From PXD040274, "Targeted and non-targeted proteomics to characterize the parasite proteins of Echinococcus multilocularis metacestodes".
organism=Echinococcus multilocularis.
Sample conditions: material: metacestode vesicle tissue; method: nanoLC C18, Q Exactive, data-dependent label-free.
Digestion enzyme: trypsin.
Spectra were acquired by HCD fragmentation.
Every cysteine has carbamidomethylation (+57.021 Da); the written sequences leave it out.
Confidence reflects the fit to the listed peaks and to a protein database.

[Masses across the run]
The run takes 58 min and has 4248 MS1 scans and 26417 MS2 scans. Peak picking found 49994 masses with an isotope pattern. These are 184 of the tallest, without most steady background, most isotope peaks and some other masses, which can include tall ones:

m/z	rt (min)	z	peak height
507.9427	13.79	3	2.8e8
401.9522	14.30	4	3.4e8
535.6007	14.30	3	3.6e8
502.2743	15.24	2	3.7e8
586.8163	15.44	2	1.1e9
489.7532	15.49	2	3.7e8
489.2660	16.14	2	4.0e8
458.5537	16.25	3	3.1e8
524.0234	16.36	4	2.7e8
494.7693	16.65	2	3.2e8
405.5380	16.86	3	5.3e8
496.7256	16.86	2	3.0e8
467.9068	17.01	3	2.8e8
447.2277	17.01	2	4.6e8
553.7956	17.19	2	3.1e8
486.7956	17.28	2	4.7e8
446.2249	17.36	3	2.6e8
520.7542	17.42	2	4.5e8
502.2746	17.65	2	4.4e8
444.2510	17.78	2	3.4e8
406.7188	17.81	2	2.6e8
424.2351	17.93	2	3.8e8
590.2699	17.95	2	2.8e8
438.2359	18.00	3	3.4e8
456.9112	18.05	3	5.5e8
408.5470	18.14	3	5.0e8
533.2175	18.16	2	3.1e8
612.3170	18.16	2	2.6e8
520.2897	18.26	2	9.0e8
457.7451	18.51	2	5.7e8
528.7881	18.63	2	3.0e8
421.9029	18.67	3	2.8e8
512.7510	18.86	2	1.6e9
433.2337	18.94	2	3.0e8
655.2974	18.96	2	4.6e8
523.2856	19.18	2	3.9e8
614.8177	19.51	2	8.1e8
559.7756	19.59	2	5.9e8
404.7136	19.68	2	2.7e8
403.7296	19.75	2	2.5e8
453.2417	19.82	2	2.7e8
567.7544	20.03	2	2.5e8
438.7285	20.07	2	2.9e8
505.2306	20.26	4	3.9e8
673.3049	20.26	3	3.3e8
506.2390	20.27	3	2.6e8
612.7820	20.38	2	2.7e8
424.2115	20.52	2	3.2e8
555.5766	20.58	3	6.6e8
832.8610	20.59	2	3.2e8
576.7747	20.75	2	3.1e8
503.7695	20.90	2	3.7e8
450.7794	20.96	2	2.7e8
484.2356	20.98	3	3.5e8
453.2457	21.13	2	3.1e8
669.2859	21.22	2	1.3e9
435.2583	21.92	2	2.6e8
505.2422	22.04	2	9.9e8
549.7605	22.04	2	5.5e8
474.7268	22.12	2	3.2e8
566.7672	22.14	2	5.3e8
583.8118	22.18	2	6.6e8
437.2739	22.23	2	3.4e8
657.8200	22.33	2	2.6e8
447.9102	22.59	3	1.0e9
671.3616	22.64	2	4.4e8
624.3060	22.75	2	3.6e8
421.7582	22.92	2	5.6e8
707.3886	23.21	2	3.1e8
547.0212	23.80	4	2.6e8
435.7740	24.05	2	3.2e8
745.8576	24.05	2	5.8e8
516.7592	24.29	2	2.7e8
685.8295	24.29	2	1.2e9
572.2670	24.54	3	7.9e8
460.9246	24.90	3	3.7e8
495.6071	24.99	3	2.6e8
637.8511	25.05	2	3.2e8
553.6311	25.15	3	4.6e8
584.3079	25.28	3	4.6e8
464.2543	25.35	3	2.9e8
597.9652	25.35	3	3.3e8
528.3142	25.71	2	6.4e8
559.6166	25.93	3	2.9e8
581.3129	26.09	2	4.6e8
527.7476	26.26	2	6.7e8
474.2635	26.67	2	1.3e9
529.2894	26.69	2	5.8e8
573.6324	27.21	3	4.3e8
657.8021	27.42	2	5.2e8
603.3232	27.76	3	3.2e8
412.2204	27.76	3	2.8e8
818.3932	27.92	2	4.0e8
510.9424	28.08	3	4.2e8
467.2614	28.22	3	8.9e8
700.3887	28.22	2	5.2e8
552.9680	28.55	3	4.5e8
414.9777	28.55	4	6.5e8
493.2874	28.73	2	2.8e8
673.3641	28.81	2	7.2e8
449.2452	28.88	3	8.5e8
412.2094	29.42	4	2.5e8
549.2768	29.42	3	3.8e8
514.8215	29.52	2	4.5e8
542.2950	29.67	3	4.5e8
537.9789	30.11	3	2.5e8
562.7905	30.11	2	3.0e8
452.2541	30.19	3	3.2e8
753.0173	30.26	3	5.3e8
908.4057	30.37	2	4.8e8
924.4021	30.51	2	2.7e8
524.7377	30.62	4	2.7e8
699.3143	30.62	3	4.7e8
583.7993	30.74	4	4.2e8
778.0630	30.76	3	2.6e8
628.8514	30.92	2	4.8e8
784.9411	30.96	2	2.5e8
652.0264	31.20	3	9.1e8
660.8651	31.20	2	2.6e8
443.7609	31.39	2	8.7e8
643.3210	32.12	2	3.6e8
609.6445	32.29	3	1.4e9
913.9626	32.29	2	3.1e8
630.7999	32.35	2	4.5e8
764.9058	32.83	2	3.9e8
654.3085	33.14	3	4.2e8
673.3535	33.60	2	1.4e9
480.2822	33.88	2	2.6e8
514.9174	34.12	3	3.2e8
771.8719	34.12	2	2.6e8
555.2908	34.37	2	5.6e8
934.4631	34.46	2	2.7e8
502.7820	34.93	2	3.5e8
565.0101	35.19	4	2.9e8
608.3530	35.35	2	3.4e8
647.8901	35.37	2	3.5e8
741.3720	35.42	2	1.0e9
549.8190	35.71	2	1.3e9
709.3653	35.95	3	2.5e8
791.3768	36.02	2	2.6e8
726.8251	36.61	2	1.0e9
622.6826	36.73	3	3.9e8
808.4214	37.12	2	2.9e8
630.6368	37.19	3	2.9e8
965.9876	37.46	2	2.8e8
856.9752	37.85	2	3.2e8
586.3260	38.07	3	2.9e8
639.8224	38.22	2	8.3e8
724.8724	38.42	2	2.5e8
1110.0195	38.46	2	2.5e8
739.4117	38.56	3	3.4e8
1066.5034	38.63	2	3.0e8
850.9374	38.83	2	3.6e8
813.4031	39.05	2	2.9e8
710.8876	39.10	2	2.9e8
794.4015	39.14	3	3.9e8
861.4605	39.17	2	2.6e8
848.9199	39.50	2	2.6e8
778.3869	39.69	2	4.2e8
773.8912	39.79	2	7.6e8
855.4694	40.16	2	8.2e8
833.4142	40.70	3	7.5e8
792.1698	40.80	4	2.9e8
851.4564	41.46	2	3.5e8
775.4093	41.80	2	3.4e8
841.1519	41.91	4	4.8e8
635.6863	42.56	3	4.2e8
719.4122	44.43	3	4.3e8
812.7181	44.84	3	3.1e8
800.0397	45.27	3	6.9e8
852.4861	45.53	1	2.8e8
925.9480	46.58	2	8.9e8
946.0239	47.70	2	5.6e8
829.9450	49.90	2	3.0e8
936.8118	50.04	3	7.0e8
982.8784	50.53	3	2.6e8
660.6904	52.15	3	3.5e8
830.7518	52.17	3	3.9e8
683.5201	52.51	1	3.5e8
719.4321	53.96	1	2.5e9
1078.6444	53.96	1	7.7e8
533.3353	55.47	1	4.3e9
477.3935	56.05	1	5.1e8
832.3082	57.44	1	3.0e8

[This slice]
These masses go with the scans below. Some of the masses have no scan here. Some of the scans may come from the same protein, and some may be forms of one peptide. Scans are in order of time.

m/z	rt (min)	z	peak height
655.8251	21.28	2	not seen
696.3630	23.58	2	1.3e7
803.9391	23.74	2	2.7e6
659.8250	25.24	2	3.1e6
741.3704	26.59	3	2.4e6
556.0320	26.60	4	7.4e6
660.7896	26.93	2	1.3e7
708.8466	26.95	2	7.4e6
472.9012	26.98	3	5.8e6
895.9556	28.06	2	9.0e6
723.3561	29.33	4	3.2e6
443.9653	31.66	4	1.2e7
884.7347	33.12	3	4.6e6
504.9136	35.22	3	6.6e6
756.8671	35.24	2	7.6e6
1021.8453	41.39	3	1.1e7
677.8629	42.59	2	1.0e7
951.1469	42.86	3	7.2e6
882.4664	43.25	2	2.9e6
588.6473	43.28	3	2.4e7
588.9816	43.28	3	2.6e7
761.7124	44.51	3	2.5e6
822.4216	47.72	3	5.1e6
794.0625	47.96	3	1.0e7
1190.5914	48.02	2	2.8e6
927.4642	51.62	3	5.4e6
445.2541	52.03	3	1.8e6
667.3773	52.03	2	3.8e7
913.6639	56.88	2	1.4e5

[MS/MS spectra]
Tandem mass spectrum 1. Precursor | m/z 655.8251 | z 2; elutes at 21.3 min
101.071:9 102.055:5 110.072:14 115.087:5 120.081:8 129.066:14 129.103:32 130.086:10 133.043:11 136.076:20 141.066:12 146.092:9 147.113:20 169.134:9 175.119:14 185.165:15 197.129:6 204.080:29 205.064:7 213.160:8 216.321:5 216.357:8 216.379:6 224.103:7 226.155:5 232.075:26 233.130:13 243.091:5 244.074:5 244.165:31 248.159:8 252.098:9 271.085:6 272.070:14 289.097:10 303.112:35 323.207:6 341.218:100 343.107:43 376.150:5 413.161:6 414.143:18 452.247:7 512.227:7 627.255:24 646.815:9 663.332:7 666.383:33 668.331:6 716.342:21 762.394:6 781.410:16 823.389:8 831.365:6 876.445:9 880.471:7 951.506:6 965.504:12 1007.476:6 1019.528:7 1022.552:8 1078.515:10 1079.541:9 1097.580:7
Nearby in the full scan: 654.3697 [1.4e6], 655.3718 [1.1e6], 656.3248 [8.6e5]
Top candidate: QCAAVDPVEPPK (confidence 99%)
Explained peaks: 147.113 y1+, 244.165 y2+, 341.218 y3+, 666.383 y6+, 781.410 y7+, 880.471 y8+, 951.506 y9+, 1022.552 y10+, 289.097 b2+, 129.103 y1-H2O+, 130.086 y1-NH3+, 226.155 y2-H2O+, 323.207 y3-H2O+, 452.247 y4-H2O+, 271.085 b2-H2O+, 272.070 b2-NH3+, 343.107 b3-NH3+, 413.161 b4-H2O+, 414.143 b4-NH3+, 512.227 b5-H2O+, 627.255 b6-H2O+, 101.071 a1+, 646.815 parent-H2O++, 169.134 PV-CO internal, 197.129 PV internal, 204.080 CA-CO internal, 232.075 CA internal, 303.112 CAA internal, 102.055 immonium E, 133.043 immonium C(cam)

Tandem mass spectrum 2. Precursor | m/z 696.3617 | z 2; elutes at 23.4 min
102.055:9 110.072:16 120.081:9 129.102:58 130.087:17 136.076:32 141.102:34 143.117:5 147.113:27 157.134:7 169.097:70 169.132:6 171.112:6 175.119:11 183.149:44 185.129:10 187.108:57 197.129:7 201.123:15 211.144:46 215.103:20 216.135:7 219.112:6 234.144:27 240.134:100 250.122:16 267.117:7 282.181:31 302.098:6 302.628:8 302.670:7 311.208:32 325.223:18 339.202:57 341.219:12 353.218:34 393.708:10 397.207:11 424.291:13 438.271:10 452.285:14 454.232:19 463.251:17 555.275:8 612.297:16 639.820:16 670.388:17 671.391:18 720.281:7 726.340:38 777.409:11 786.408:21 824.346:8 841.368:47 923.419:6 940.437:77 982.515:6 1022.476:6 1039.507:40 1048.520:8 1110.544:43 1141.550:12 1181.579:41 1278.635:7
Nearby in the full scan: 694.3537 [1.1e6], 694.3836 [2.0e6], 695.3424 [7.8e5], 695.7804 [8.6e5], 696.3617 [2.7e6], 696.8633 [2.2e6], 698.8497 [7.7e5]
Top candidate: LPAAVVDNGTGYSK (confidence 99%)
Explained peaks: 147.113 y1+, 234.144 y2+, 397.207 y3+, 454.232 y4+, 555.275 y5+, 612.297 y6+, 726.340 y7+, 841.368 y8+, 940.437 y9+, 1039.507 y10+, 1110.544 y11+, 1181.579 y12+, 1278.635 y13+, 639.820 y13++, 211.144 b2+, 282.181 b3+, 353.218 b4+, 452.285 b5+, 129.102 y1-H2O+, 130.087 y1-NH3+, 216.135 y2-H2O+, 824.346 y8-NH3+, 923.419 y9-NH3+, 1022.476 y10-NH3+, 1141.550 b12-NH3+, 183.149 a2+, 325.223 a4+, 424.291 a5+, 141.102 PA-CO internal, 143.117 AV-CO internal, 169.097 PA internal, 171.112 AV internal, 187.108 VD-CO internal, 215.103 VD internal, 240.134 PAA internal, 339.202 PAAV internal, 341.219 AAVV internal, 438.271 PAAVV internal, 136.076 immonium Y

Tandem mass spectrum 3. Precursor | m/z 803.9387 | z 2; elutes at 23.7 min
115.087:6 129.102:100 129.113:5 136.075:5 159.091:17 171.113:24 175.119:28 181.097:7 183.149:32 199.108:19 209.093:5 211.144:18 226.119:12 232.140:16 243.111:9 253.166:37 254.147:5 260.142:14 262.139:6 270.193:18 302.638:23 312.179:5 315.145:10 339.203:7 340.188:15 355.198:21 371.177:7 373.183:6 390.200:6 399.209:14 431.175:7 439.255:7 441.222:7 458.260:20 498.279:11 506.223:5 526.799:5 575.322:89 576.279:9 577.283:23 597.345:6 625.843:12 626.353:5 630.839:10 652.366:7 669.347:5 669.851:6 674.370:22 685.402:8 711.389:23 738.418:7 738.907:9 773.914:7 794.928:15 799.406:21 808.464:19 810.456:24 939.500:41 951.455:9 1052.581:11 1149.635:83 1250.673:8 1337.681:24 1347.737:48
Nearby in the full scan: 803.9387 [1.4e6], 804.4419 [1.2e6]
Top candidate: MKPTPIEVNVVSHR (confidence 99%)
Explained peaks: 175.119 y1+, 312.179 y2+, 399.209 y3+, 498.279 y4+, 597.345 y5+, 711.389 y6+, 810.456 y7+, 939.500 y8+, 1052.581 y9+, 526.799 y9++, 1149.635 y10+, 575.322 y10++, 1250.673 y11+, 625.843 y11++, 1347.737 y12+, 674.370 y12++, 738.418 y13++, 260.142 b2+, 794.928 parent-H2O++, 171.113 PT-CO internal, 181.097 PT-H2O internal, 183.149 PI-CO internal, 199.108 PT internal, 211.144 PI internal, 340.188 PIE internal, 439.255 PIEV internal, 652.366 PIEVNV internal, 129.113 immonium R

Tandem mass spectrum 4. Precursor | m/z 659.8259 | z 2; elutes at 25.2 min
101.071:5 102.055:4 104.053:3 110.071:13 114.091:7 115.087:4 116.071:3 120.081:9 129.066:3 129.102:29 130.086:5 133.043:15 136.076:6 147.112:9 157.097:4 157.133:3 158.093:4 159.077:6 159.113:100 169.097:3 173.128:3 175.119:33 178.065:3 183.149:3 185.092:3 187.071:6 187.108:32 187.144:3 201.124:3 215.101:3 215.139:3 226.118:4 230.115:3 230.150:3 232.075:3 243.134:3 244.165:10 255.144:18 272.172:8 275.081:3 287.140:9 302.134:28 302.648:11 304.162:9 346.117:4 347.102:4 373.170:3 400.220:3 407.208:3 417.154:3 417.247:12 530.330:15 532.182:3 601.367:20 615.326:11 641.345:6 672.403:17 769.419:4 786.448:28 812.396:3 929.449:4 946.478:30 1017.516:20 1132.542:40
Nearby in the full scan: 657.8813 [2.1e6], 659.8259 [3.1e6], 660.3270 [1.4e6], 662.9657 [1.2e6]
Top candidate: SVDACNAALLER (confidence 99%)
Explained peaks: 175.119 y1+, 304.162 y2+, 417.247 y3+, 530.330 y4+, 601.367 y5+, 672.403 y6+, 786.448 y7+, 946.478 y8+, 1017.516 y9+, 1132.542 y10+, 187.108 b2+, 302.134 b3+, 373.170 b4+, 158.093 y1-NH3+, 400.220 y3-NH3+, 769.419 y7-NH3+, 929.449 y8-NH3+, 169.097 b2-H2O+, 159.113 a2+, 159.077 DA-CO internal, 187.071 DA internal, 215.101 VD internal, 215.139 LE-CO internal, 232.075 AC internal, 243.134 LE internal, 275.081 CN internal, 346.117 ACN internal, 347.102 DAC internal, 417.154 ACNA internal, 102.055 immonium E, 133.043 immonium C(cam)

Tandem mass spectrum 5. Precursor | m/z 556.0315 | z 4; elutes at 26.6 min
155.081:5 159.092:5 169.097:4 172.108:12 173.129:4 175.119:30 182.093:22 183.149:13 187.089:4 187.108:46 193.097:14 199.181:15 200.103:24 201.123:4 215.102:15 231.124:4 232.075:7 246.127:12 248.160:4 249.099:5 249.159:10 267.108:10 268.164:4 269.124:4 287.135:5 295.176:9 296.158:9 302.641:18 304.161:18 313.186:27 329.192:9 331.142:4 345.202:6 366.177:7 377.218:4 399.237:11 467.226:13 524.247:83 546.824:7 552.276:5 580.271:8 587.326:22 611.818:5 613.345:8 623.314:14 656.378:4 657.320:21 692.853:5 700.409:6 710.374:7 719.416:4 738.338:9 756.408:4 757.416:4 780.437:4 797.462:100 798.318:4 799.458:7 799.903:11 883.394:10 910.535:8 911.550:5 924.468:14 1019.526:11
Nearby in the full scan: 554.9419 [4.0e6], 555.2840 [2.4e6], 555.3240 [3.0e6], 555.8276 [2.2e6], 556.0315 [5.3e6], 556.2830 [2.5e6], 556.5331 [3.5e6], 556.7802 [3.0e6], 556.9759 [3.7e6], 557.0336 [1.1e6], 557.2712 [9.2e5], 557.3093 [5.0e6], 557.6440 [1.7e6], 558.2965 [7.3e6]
Top candidate: DVVEHPKHPPVTFDVGYER (confidence 90%)
Explained peaks: 175.119 y1+, 304.161 y2+, 467.226 y3+, 524.247 y4+, 623.314 y5+, 738.338 y6+, 215.102 b2+, 580.271 b5+, 799.903 b14++, 287.135 y2-NH3+, 296.158 b3-H2O+, 924.468 b8-H2O+, 187.108 a2+, 552.276 a5+, 366.177 VEH internal, 657.320 PPVTFD internal

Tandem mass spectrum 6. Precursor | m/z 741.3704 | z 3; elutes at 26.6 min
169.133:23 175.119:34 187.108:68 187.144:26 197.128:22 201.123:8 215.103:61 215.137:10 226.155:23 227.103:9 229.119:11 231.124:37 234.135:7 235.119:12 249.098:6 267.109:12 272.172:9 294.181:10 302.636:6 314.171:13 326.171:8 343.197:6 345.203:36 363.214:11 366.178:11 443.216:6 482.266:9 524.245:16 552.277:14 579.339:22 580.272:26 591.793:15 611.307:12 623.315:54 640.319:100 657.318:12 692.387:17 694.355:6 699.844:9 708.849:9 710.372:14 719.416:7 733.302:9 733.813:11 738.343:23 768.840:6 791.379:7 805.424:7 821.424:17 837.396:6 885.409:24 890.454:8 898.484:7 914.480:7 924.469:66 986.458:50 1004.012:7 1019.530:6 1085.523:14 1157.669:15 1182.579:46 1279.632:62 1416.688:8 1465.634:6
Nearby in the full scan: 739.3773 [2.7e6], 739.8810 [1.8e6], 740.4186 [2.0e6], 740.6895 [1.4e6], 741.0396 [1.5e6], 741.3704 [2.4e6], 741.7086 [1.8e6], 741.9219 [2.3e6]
Top candidate: DVVEHPKHPPVTFDVGYER with an M+1 precursor (confidence 99%)
Explained peaks: 175.119 y1+, 524.245 y4+, 623.315 y5+, 738.343 y6+, 885.409 y7+, 986.458 y8+, 1085.523 y9+, 1182.579 y10+, 591.793 y10++, 1279.632 y11+, 640.319 y11++, 1416.688 y12+, 708.849 y12++, 821.424 y14++, 1004.012 y17++, 215.103 b2+, 314.171 b3+, 443.216 b4+, 580.272 b5+, 805.424 b7+, 699.844 y12-H2O++, 924.469 b8-H2O+, 187.108 a2+, 552.277 a5+, 169.133 PV-CO internal, 197.128 PV internal, 201.123 VT internal, 226.155 PK internal, 229.119 VE internal, 235.119 HP internal, 249.098 EH-H2O internal, 267.109 EH internal, 294.181 PPV internal, 363.214 HPK internal, 366.178 VEH internal

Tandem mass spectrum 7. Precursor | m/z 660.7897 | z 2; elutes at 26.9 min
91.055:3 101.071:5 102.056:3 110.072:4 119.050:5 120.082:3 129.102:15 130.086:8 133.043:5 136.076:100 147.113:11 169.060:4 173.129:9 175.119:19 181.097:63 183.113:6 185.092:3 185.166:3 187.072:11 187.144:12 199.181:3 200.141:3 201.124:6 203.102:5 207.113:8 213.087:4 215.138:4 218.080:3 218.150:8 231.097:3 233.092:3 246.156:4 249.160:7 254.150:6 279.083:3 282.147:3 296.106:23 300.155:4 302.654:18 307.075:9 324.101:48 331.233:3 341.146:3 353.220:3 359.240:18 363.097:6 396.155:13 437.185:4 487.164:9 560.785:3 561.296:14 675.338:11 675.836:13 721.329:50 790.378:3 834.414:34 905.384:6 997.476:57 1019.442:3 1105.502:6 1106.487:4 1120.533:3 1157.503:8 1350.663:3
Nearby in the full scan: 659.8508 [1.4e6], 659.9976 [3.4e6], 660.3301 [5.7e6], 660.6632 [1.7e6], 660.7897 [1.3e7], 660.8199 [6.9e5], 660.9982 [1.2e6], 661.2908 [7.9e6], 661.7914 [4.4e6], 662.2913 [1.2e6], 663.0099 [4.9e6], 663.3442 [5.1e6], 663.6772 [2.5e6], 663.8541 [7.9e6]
Top candidate: YCYICSDIAR (confidence 99%)
Explained peaks: 175.119 y1+, 246.156 y2+, 359.240 y3+, 561.296 y5+, 721.329 y6+, 834.414 y7+, 997.476 y8+, 1157.503 y9+, 324.101 b2+, 487.164 b3+, 296.106 a2+, 300.155 DIA internal, 363.097 CSD internal, 437.185 CYI internal, 133.043 immonium C(cam), 136.076 immonium Y

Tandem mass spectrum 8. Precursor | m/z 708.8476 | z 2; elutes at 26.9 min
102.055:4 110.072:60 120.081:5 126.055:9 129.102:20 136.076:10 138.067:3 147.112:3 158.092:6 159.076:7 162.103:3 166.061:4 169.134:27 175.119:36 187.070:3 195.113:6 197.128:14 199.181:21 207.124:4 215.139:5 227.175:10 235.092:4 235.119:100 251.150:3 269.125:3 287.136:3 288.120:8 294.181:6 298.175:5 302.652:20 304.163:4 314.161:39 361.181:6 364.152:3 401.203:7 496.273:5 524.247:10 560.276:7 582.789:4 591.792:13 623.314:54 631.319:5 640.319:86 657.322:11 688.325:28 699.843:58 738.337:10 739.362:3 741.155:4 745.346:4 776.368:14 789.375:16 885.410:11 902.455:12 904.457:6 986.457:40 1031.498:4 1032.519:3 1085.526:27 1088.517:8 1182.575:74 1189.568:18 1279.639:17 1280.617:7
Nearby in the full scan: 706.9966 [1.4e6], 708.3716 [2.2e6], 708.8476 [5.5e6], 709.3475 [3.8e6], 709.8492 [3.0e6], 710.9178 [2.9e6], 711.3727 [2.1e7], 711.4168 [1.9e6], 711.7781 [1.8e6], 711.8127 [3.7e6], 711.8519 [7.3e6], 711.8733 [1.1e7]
Against scan 5, the neutral mass is about 804.42 Da lighter. The peaks in common include scan 5's y1+, y2+, y4+, y5+ and y6+.
Top candidate: HPPVTFDVGYER (confidence 99%)
Explained peaks: 175.119 y1+, 304.163 y2+, 524.247 y4+, 623.314 y5+, 738.337 y6+, 885.410 y7+, 986.457 y8+, 1085.526 y9+, 1182.575 y10+, 591.792 y10++, 1279.639 y11+, 640.319 y11++, 235.119 b2+, 158.092 y1-NH3+, 287.136 y2-NH3+, 582.789 y10-H2O++, 631.319 y11-H2O++, 314.161 b3-H2O+, 776.368 b7-H2O+, 207.124 a2+, 699.843 parent-H2O++, 169.134 PV-CO internal, 195.113 PP internal, 197.128 PV internal, 294.181 PPV internal, 298.175 PVT internal, 364.152 TFD internal, 657.322 PPVTFD internal, 102.055 immonium E, 110.072 immonium H, 120.081 immonium F, 136.076 immonium Y

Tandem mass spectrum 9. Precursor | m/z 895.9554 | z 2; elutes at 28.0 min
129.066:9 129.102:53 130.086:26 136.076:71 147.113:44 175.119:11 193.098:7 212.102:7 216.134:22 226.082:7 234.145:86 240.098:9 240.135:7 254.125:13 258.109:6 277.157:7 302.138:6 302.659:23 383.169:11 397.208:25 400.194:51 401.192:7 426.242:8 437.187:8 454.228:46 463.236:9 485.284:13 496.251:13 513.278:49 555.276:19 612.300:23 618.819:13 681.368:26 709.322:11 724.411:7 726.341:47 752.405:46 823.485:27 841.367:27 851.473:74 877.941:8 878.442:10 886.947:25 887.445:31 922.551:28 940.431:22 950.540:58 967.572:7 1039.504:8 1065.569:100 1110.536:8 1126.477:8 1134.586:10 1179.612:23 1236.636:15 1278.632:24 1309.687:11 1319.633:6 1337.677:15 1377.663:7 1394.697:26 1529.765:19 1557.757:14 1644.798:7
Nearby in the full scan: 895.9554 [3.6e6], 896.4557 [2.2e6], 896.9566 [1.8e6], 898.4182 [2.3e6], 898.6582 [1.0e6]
Against scan 2, the neutral mass is about 399.19 Da heavier. Shared peaks include that scan's y5+, y6+, y7+, y8+, y9+, y10+, y11+ and y13+. Shifted by that mass: scan 2's b3+ to 681.368 (b6+ here), b4+ to 752.405 (b7+ here), b5+ to 851.473 (b8+ here).
Top candidate: (ac)-SNRLPAAVVDNGTGYSK (confidence 99%)
Explained peaks: 147.113 y1+, 234.145 y2+, 397.208 y3+, 454.228 y4+, 555.276 y5+, 612.300 y6+, 726.341 y7+, 841.367 y8+, 940.431 y9+, 1039.504 y10+, 1110.536 y11+, 1278.632 y13+, 400.194 b3+, 513.278 b4+, 681.368 b6+, 752.405 b7+, 851.473 b8+, 426.242 b8++, 950.540 b9+, 1065.569 b10+, 1179.612 b11+, 1236.636 b12+, 618.819 b12++, 1337.677 b13+, 1394.697 b14+, 1557.757 b15+, 1644.798 b16+, 129.102 y1-H2O+, 130.086 y1-NH3+, 216.134 y2-H2O+, 226.082 b2-H2O+, 383.169 b3-NH3+, 496.251 b4-NH3+, 1377.663 b14-NH3+, 485.284 a4+, 724.411 a7+, 922.551 a9+, 1309.687 a13+, 1529.765 a15+, 886.947 parent-H2O++, 887.445 parent-NH3++, 240.135 PAA internal, 136.076 immonium Y

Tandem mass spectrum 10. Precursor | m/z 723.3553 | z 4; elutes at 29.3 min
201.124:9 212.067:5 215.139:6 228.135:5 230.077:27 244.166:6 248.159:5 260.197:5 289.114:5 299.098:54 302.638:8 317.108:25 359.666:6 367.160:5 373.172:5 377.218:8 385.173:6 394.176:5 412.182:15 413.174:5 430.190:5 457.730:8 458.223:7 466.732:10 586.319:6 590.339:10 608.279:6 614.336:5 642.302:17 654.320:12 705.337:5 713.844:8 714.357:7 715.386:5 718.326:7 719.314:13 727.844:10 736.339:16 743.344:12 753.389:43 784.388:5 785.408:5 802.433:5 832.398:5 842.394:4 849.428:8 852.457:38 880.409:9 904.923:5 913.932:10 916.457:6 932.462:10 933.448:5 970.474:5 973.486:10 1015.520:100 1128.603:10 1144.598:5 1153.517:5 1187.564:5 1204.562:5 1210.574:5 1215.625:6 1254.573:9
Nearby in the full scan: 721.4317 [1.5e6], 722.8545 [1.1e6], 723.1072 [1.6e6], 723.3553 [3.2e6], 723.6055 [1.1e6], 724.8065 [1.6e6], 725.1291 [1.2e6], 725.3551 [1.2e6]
Top candidate: QVAHGDQITLGSDITVTCLHTPCHTK with an M+1 precursor (confidence 99%)
Explained peaks: 248.159 y2+, 642.302 y5+, 743.344 y6+, 880.409 y7+, 1153.517 y9+, 385.173 y9+++, 1254.573 y10+, 727.844 y12++, 784.388 y13++, 913.932 y16++, 970.474 y17++, 228.135 b2+, 608.279 b6+, 736.339 b7+, 849.428 b8+, 904.923 y16-H2O++, 718.326 b7-H2O+, 719.314 b7-NH3+, 359.666 b7-H2O++, 832.398 b8-NH3+, 932.462 b9-H2O+, 933.448 b9-NH3+, 466.732 b9-H2O++, 373.172 LGSD internal, 458.223 DQIT internal

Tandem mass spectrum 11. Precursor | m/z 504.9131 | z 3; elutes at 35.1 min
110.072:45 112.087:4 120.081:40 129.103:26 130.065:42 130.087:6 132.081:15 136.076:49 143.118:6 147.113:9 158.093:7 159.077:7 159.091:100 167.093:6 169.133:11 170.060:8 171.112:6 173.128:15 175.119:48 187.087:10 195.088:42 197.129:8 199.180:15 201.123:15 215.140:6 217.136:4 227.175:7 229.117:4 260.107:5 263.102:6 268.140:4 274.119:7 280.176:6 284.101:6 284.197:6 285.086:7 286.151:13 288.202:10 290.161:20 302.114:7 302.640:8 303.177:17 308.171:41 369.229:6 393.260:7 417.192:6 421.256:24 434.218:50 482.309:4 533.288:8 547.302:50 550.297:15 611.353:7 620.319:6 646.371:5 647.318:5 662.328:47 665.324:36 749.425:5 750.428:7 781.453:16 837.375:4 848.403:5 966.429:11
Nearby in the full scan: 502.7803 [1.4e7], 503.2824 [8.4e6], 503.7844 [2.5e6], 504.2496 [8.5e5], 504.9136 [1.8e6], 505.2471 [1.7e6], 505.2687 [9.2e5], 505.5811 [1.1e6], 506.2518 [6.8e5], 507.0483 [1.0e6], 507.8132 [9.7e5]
Top candidate: HGIIEDWDLMQR (confidence 99%)
Explained peaks: 175.119 y1+, 303.177 y2+, 434.218 y3+, 547.302 y4+, 662.328 y5+, 848.403 y6+, 195.088 b2+, 308.171 b3+, 421.256 b4+, 550.297 b5+, 665.324 b6+, 966.429 b8+, 158.093 y1-NH3+, 286.151 y2-NH3+, 417.192 y3-NH3+, 290.161 b3-H2O+, 647.318 b6-H2O+, 167.093 a2+, 280.176 a3+, 393.260 a4+, 143.118 GI-CO internal, 171.112 GI internal, 199.180 II-CO internal, 201.123 DL-CO internal, 227.175 II internal, 229.117 DL internal, 260.107 MQ internal, 274.119 DW-CO internal, 284.197 GII internal, 302.114 DW internal, 110.072 immonium H, 112.087 immonium R-NH3, 159.091 immonium W

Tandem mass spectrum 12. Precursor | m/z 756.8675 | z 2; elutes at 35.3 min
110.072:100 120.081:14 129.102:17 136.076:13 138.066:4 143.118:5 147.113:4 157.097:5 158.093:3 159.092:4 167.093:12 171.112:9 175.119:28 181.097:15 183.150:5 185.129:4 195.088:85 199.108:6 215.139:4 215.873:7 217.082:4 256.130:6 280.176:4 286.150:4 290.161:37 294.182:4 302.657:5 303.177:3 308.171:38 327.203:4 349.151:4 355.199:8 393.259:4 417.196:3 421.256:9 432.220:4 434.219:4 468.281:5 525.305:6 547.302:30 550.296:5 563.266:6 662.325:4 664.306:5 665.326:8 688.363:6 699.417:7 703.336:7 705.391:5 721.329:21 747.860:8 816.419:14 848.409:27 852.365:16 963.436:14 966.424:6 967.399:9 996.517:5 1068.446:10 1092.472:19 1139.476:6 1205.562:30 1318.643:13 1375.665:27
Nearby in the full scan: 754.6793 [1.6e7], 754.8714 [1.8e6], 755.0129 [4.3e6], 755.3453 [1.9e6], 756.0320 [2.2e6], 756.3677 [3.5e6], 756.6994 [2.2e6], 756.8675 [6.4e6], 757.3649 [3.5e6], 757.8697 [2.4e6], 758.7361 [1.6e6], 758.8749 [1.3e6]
Same neutral mass as scan 11, in a different charge state and at about the same time. Shared peaks include scan 11's b6+, b8+, y1+, y2+, y3+, y4+, y5+ and y6+.
Top candidate: HGIIEDWDLMQR (confidence 99%)
Explained peaks: 175.119 y1+, 303.177 y2+, 434.219 y3+, 547.302 y4+, 662.325 y5+, 848.409 y6+, 963.436 y7+, 1092.472 y8+, 1205.562 y9+, 1318.643 y10+, 1375.665 y11+, 195.088 b2+, 308.171 b3+, 421.256 b4+, 550.296 b5+, 665.326 b6+, 966.424 b8+, 158.093 y1-NH3+, 286.150 y2-NH3+, 417.196 y3-NH3+, 290.161 b3-H2O+, 167.093 a2+, 280.176 a3+, 393.259 a4+, 747.860 parent-H2O++, 143.118 GI-CO internal, 171.112 GI internal, 110.072 immonium H, 159.092 immonium W
Probably mixed in: IPSAVGYQPTLATDMGTMQER (3+), giving 432.220 y3+, 468.281 b5+, 525.305 b6+, 664.306 y5+, 688.363 b7+, 721.329 y6+, 816.419 b8+, 852.365 y7+, 967.399 y8+, 1068.446 y9+, 1139.476 y10+

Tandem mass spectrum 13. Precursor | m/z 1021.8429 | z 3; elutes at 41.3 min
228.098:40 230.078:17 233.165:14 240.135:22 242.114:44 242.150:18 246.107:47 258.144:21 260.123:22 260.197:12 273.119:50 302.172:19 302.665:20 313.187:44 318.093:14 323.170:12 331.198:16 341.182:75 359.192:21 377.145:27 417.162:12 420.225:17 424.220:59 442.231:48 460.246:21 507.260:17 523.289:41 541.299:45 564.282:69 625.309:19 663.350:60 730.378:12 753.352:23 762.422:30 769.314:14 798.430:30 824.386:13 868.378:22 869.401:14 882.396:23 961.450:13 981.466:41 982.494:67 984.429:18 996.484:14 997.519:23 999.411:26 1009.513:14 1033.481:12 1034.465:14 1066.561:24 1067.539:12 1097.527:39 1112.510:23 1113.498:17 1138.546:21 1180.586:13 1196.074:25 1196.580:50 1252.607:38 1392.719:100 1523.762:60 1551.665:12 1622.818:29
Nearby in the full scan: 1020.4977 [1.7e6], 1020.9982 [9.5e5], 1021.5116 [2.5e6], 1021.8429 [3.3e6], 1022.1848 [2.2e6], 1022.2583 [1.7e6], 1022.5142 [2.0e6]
Top candidate: SLTGTVIDSGDGVTHVMPVVDGYVVGSCIK with an M+1 precursor (confidence 99%)
Explained peaks: 260.197 y2+, 420.225 y3+, 507.260 y4+, 564.282 y5+, 663.350 y6+, 762.422 y7+, 982.494 y9+, 1097.527 y10+, 1196.580 y11+, 1392.719 y13+, 1523.762 y14+, 1622.818 y15+, 1138.546 y22++, 1196.074 y23++, 1252.607 y24++, 302.172 b3+, 359.192 b4+, 460.246 b5+, 323.170 y6-H2O++, 341.182 b4-H2O+, 442.231 b5-H2O+, 541.299 b6-H2O+, 331.198 a4+, 230.078 GDG internal, 240.135 GTV-H2O internal, 242.114 TGT-H2O internal, 258.144 GTV internal, 260.123 TGT internal

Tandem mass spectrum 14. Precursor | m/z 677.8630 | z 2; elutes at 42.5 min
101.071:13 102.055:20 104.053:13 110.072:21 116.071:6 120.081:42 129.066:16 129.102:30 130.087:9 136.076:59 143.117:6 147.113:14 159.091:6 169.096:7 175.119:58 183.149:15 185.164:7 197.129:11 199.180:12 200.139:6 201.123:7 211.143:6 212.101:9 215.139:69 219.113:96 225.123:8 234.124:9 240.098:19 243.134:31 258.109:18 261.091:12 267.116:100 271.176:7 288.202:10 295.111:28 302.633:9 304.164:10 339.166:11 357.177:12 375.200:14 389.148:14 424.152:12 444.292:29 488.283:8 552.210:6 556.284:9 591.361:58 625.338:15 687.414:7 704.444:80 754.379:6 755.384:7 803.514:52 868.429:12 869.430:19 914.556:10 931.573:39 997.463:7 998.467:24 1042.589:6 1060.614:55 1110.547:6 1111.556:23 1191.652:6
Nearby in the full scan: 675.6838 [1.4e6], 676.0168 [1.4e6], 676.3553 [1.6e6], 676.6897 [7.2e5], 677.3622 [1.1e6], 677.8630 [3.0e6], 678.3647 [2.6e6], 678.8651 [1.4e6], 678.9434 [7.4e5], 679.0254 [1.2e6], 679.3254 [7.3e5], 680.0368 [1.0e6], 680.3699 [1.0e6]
Top candidate: YMEQVIFGVLR (confidence 99%)
Explained peaks: 175.119 y1+, 288.202 y2+, 444.292 y4+, 591.361 y5+, 704.444 y6+, 803.514 y7+, 931.573 y8+, 1060.614 y9+, 1191.652 y10+, 295.111 b2+, 424.152 b3+, 552.210 b4+, 271.176 y2-NH3+, 687.414 y6-NH3+, 267.116 a2+, 240.098 EQ-H2O internal, 258.109 EQ internal, 261.091 ME internal, 304.164 FGV internal, 339.166 EQV-H2O internal, 357.177 EQV internal, 389.148 MEQ internal, 488.283 QVIF internal, 101.071 immonium Q, 102.055 immonium E, 104.053 immonium M, 120.081 immonium F, 136.076 immonium Y

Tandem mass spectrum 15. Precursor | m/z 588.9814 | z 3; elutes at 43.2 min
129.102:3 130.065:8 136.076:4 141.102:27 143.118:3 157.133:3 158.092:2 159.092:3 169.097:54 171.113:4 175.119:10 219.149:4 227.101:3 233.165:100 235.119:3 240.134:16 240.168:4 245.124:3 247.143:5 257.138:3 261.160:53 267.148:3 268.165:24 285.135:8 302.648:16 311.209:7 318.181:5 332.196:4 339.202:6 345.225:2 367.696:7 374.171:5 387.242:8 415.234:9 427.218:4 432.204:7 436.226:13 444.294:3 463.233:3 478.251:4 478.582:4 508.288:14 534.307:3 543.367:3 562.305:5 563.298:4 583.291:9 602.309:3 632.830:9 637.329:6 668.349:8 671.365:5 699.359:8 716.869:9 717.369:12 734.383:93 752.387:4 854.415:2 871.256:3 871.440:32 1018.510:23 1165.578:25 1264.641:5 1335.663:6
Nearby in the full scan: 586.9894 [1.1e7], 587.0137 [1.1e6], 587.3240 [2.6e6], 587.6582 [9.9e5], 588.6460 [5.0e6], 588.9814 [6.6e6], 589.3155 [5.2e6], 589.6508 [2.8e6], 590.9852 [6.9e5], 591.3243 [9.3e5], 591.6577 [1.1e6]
Top candidate: FLAPAVFFHPEFVSR with an M+1 precursor (confidence 99%)
Explained peaks: 175.119 y1+, 508.288 y4+, 637.329 y5+, 734.383 y6+, 367.696 y6++, 871.440 y7+, 436.226 y7++, 1018.510 y8+, 1165.578 y9+, 583.291 y9++, 1264.641 y10+, 632.830 y10++, 668.349 y11++, 716.869 y12++, 478.251 y12+++, 752.387 y13++, 261.160 b2+, 332.196 b3+, 158.092 y1-NH3+, 245.124 y2-NH3+, 854.415 y7-NH3+, 427.218 y7-H2O++, 233.165 a2+, 141.102 AP-CO internal, 143.118 AV-CO internal, 169.097 AP internal, 171.113 AV internal, 219.149 VF-CO internal, 227.101 PE internal, 235.119 HP internal, 240.134 APA internal, 247.143 VF internal, 257.138 FH-CO internal, 268.165 PAV internal, 285.135 FH internal, 318.181 AVF internal, 339.202 APAV internal, 374.171 PEF internal, 415.234 PAVF internal, 432.204 FFH internal, 562.305 PAVFF internal, 699.359 PAVFFH internal, 478.582 y12+++ isotope, 717.369 y12++ isotope

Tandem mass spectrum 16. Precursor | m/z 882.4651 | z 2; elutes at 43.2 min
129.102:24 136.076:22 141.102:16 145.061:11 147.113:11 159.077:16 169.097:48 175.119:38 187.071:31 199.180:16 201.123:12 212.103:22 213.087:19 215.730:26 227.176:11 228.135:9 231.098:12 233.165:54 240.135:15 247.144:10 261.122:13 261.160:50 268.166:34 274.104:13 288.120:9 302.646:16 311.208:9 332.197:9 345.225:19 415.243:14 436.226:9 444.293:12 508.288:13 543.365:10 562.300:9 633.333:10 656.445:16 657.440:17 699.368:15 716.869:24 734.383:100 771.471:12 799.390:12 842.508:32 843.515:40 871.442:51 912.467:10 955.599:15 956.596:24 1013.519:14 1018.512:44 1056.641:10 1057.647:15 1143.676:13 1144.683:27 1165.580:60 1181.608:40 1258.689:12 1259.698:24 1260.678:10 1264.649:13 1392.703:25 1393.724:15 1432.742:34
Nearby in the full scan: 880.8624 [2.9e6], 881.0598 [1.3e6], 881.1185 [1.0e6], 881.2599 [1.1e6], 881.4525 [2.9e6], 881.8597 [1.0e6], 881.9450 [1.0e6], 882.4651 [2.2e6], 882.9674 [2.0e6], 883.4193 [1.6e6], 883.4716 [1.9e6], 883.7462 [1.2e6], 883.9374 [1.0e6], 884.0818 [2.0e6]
Top candidate: FLAPAVFFHPEFVSR (confidence 99%)
Explained peaks: 175.119 y1+, 508.288 y4+, 734.383 y6+, 871.442 y7+, 436.226 y7++, 1018.512 y8+, 1165.580 y9+, 1264.649 y10+, 1432.742 y12+, 716.869 y12++, 261.160 b2+, 332.197 b3+, 233.165 a2+, 240.135 APA internal, 268.166 PAV internal, 562.300 PAVFF internal
Probably mixed in: SGETEDSTIADIVVGLR (2+), giving 145.061 b2+, 274.104 b3+, 345.225 y3+, 444.293 y4+, 543.365 y5+, 656.445 y6+, 771.471 y7+, 842.508 y8+, 955.599 y9+, 1056.641 y10+, 1143.676 y11+

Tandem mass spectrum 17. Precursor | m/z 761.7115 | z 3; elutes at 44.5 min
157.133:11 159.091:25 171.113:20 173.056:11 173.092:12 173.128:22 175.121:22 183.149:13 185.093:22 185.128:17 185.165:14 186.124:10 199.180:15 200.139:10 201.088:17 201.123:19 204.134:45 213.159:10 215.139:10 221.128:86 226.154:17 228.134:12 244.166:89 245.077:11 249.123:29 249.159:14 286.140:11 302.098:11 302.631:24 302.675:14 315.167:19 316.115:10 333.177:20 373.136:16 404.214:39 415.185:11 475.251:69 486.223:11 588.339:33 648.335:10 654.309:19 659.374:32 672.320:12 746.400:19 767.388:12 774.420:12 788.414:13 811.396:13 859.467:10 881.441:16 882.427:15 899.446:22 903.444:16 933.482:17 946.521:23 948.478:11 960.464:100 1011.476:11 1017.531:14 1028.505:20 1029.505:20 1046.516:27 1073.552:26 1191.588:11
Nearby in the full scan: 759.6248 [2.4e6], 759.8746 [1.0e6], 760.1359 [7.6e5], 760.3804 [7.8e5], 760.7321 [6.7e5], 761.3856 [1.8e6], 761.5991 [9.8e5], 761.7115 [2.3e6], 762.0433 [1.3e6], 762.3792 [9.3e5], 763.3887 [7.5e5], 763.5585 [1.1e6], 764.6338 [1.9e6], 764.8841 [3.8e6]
Top candidate: LGTGLDDLNFYIGDEAIAAEGK with an M+1 precursor (confidence 99%)
Explained peaks: 204.134 y2+, 333.177 y3+, 404.214 y4+, 475.251 y5+, 588.339 y6+, 659.374 y7+, 788.414 y8+, 903.444 y9+, 960.464 y10+, 1073.552 y11+, 171.113 b2+, 672.320 b7+, 899.446 b9+, 1046.516 b10+, 186.124 y2-H2O+, 315.167 y3-H2O+, 654.309 b7-H2O+, 767.388 b8-H2O+, 881.441 b9-H2O+, 882.427 b9-NH3+, 1028.505 b10-H2O+, 244.166 a3+, 157.133 AI-CO internal, 173.056 GD internal, 173.092 EA-CO internal, 185.128 AI internal, 200.139 LN-CO internal, 201.088 EA internal, 228.134 LN internal, 245.077 DE internal, 286.140 GLD internal, 302.098 GDE internal, 316.115 DEA internal, 373.136 GDEA internal, 415.185 IGDE internal, 1029.505 b10-H2O+ isotope

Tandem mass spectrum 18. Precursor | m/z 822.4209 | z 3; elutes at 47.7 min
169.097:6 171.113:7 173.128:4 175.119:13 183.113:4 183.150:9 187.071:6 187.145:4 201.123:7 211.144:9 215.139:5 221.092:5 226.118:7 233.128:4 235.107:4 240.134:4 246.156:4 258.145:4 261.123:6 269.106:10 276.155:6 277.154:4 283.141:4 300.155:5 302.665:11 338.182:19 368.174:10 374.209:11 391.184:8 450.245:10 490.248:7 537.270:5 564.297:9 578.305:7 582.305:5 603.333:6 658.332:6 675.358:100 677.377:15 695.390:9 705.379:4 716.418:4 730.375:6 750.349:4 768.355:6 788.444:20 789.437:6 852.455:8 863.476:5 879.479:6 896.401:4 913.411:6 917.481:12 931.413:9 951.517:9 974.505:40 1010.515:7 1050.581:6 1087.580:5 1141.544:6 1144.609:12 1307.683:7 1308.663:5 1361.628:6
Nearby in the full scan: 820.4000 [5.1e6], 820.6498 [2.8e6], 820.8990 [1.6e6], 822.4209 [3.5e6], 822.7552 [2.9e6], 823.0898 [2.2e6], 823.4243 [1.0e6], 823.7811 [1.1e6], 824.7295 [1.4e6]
Top candidate: MHVLTIPALSDNYMYLLVDEK (confidence 99%)
Explained peaks: 276.155 y2+, 391.184 y3+, 490.248 y4+, 603.333 y5+, 716.418 y6+, 879.479 y7+, 1010.515 y8+, 269.106 b2+, 368.174 b3+, 582.305 b5+, 695.390 b6+, 863.476 b8+, 258.145 y2-H2O+, 564.297 b5-H2O+, 677.377 b6-H2O+

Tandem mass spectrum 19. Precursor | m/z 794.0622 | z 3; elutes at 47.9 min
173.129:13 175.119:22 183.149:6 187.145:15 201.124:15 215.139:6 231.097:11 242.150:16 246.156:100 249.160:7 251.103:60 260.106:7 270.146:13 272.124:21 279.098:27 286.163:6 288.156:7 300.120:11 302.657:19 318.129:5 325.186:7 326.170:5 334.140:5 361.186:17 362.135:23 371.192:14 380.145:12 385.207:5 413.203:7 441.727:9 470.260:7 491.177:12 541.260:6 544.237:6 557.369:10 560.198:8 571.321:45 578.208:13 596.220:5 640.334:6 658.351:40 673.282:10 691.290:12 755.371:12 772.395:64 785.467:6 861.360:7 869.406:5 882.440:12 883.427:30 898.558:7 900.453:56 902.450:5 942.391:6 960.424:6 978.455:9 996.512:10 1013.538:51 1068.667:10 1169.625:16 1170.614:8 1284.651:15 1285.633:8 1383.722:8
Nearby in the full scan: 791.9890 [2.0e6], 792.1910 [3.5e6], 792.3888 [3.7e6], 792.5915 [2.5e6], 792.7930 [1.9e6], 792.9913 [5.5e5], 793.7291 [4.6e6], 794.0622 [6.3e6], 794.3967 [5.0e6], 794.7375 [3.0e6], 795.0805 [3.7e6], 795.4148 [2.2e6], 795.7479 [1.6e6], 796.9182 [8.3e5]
Top candidate: DYTESISTVVDGVIQNSPIDAR with an M+1 precursor (confidence 99%)
Explained peaks: 175.119 y1+, 246.156 y2+, 361.186 y3+, 571.321 y5+, 286.163 y5++, 658.351 y6+, 772.395 y7+, 900.453 y8+, 1013.538 y9+, 1169.625 y11+, 1284.651 y12+, 1383.722 y13+, 279.098 b2+, 380.145 b3+, 596.220 b5+, 755.371 y7-NH3+, 882.440 y8-H2O+, 883.427 y8-NH3+, 441.727 y8-H2O++, 996.512 y9-NH3+, 362.135 b3-H2O+, 491.177 b4-H2O+, 578.208 b5-H2O+, 691.290 b6-H2O+, 251.103 a2+, 173.129 SI-CO internal, 201.124 SI internal, 231.097 TE internal, 242.150 IQ internal, 270.146 SIS-H2O internal, 272.124 VDG internal, 288.156 SIS internal, 300.120 TES-H2O internal, 318.129 TES internal, 326.170 PID internal, 371.192 VVDG internal, 385.207 DGVI internal, 413.203 SPID internal

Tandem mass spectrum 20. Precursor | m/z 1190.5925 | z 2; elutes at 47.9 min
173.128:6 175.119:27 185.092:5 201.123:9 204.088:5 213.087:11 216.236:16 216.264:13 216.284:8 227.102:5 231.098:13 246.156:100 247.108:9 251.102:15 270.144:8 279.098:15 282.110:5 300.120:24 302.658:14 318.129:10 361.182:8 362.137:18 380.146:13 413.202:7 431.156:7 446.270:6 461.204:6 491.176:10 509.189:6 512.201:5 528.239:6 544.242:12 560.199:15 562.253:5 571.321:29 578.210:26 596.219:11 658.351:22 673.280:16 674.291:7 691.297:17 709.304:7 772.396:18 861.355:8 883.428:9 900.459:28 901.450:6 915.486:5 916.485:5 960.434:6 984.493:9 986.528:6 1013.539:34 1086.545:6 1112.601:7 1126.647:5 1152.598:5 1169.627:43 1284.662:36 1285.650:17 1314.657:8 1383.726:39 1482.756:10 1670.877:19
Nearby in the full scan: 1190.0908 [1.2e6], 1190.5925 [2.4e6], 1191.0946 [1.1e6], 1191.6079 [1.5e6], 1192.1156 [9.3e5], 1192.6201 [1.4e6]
Top candidate: DYTESISTVVDGVIQNSPIDAR with an M+1 precursor (confidence 99%)
Explained peaks: 175.119 y1+, 246.156 y2+, 361.182 y3+, 571.321 y5+, 658.351 y6+, 772.396 y7+, 900.459 y8+, 1013.539 y9+, 1112.601 y10+, 1169.627 y11+, 1284.662 y12+, 1383.726 y13+, 1670.877 y16+, 279.098 b2+, 380.146 b3+, 509.189 b4+, 596.219 b5+, 709.304 b6+, 883.428 y8-NH3+, 1152.598 y11-NH3+, 362.137 b3-H2O+, 491.176 b4-H2O+, 578.210 b5-H2O+, 691.297 b6-H2O+, 251.102 a2+, 173.128 SI-CO internal, 185.092 SP internal, 201.123 SI internal, 213.087 TE-H2O internal, 231.098 TE internal, 300.120 TES-H2O internal, 318.129 TES internal, 413.202 SPID internal

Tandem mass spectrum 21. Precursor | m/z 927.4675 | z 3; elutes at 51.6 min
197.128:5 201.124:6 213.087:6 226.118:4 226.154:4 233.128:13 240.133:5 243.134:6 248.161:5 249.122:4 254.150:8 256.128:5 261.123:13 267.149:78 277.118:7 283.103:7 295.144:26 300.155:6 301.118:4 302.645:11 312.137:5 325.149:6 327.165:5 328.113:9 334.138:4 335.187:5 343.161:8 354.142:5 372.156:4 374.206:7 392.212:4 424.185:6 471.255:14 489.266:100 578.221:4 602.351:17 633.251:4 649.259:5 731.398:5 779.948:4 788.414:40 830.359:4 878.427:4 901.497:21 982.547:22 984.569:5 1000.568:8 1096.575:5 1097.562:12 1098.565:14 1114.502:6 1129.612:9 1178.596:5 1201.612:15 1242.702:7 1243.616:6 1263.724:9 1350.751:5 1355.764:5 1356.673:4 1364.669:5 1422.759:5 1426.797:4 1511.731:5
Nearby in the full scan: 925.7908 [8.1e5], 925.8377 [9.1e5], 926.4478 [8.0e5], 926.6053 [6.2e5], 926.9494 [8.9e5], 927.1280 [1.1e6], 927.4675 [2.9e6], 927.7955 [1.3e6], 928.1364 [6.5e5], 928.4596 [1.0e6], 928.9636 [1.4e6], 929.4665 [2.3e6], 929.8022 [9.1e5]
Top candidate: FFEGNAQQMYHALLEVLGELPGSTK with an M+1 precursor (confidence 98%)
Explained peaks: 248.161 y2+, 335.187 y3+, 392.212 y4+, 489.266 y5+, 602.351 y6+, 731.398 y7+, 788.414 y8+, 901.497 y9+, 1000.568 y10+, 1129.612 y11+, 1242.702 y12+, 1355.764 y13+, 1426.797 y14+, 1178.596 y22++, 295.144 b2+, 424.185 b3+, 374.206 y4-H2O+, 471.255 y5-H2O+, 982.547 y10-H2O+, 578.221 b5-NH3+, 649.259 b6-NH3+, 267.149 a2+, 243.134 LE internal, 249.122 FE-CO internal, 277.118 FE internal, 300.155 LGE internal, 334.138 FEG internal, 343.161 PGST internal

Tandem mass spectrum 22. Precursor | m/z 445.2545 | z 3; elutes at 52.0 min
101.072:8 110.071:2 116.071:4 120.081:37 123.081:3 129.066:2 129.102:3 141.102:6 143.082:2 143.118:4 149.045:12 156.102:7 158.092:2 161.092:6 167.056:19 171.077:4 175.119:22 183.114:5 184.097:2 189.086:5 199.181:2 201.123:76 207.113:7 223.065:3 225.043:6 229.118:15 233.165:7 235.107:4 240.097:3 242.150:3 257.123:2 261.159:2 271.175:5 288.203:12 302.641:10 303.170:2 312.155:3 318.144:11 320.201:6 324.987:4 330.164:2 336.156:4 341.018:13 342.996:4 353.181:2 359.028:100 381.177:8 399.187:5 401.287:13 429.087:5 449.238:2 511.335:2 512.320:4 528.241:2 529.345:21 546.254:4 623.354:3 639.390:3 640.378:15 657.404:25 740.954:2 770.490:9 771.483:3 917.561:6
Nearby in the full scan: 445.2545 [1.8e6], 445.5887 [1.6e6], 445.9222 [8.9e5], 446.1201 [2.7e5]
Top candidate: DITSFIQQLLR (confidence 99%)
Explained peaks: 175.119 y1+, 288.203 y2+, 401.287 y3+, 529.345 y4+, 657.404 y5+, 770.490 y6+, 917.561 y7+, 229.118 b2+, 330.164 b3+, 158.092 y1-NH3+, 271.175 y2-NH3+, 511.335 y4-H2O+, 512.320 y4-NH3+, 640.378 y5-NH3+, 312.155 b3-H2O+, 399.187 b4-H2O+, 546.254 b5-H2O+, 201.123 a2+, 161.092 TS-CO internal, 171.077 TS-H2O internal, 189.086 TS internal, 207.113 SF-CO internal, 233.165 FI-CO internal, 235.107 SF internal, 242.150 IQ internal, 257.123 QQ internal, 261.159 FI internal, 318.144 TSF-H2O internal, 336.156 TSF internal, 449.238 ITSF internal, 101.072 immonium Q, 120.081 immonium F

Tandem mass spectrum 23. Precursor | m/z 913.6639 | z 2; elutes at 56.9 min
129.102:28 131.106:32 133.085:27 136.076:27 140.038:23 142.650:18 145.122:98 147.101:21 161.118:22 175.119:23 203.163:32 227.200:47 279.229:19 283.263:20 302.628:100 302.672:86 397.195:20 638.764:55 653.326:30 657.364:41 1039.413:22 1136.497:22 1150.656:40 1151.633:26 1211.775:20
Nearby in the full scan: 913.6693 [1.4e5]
Top candidate: not identified

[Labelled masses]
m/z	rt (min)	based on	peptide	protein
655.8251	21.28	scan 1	QCAAVDPVEPPK	hydroxyacylglutathione hydrolase (A0A068Y8E0)
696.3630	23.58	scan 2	LPAAVVDNGTGYSK	Actin protein 3B (A0A068XZE9)
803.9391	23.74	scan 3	MKPTPIEVNVVSHR	Actin protein 3B (A0A068XZE9)
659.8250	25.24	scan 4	SVDACNAALLER	hydroxyacylglutathione hydrolase (A0A068Y8E0)
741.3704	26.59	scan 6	DVVEHPKHPPVTFDVGYER with an M+1 precursor	Actin protein 3B (A0A068XZE9)
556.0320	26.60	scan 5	DVVEHPKHPPVTFDVGYER	Actin protein 3B (A0A068XZE9)
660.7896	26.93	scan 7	YCYICSDIAR	Actin protein 3B (A0A068XZE9)
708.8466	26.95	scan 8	HPPVTFDVGYER	Actin protein 3B (A0A068XZE9)
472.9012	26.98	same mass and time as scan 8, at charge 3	HPPVTFDVGYER	Actin protein 3B (A0A068XZE9)
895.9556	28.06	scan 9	(ac)-SNRLPAAVVDNGTGYSK	Actin protein 3B (A0A068XZE9)
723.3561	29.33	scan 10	QVAHGDQITLGSDITVTCLHTPCHTK with an M+1 precursor	hydroxyacylglutathione hydrolase (A0A068Y8E0)
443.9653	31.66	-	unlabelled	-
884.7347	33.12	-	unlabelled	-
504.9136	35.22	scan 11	HGIIEDWDLMQR	Actin protein 3B (A0A068XZE9)
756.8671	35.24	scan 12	HGIIEDWDLMQR	Actin protein 3B (A0A068XZE9)
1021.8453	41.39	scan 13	SLTGTVIDSGDGVTHVMPVVDGYVVGSCIK with an M+1 precursor	Actin protein 3B (A0A068XZE9)
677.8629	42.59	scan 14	YMEQVIFGVLR	Actin protein 3B (A0A068XZE9)
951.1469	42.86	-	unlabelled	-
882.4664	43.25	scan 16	FLAPAVFFHPEFVSR	Actin protein 3B (A0A068XZE9)
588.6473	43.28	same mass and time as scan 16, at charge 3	FLAPAVFFHPEFVSR	Actin protein 3B (A0A068XZE9)
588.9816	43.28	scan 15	FLAPAVFFHPEFVSR with an M+1 precursor	Actin protein 3B (A0A068XZE9)
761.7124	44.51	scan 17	LGTGLDDLNFYIGDEAIAAEGK with an M+1 precursor	Actin protein 3B (A0A068XZE9)
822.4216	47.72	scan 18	MHVLTIPALSDNYMYLLVDEK	hydroxyacylglutathione hydrolase (A0A068Y8E0)
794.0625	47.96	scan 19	DYTESISTVVDGVIQNSPIDAR with an M+1 precursor	Actin protein 3B (A0A068XZE9)
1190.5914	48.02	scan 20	DYTESISTVVDGVIQNSPIDAR with an M+1 precursor	Actin protein 3B (A0A068XZE9)
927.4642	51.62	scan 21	FFEGNAQQMYHALLEVLGELPGSTK with an M+1 precursor	hydroxyacylglutathione hydrolase (A0A068Y8E0)
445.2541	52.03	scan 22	DITSFIQQLLR	Actin protein 3B (A0A068XZE9)
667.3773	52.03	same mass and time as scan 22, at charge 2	DITSFIQQLLR	Actin protein 3B (A0A068XZE9)
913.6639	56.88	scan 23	unlabelled	-

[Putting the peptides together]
- Scans 1, 4, 10, 18 and 21: 5 peptides of hydroxyacylglutathione hydrolase (EmuJ_000704000, A0A068Y8E0). These scans cover residues 23-43, 46-57, 111-136, 167-191 and 208-219 of its 278 residues.
- Scans 2, 3, 5, 6, 7, 8, 9, 11, 12, 13, 14, 15, 16, 17, 19, 20 and 22: 13 peptides of Actin protein 3B (EmuJ_000292600, A0A068XZE9). These scans cover residues 2-18, 51-72, 83-105, 165-194, 202-212, 234-243, 260-315 and 361-374 of its 454 residues.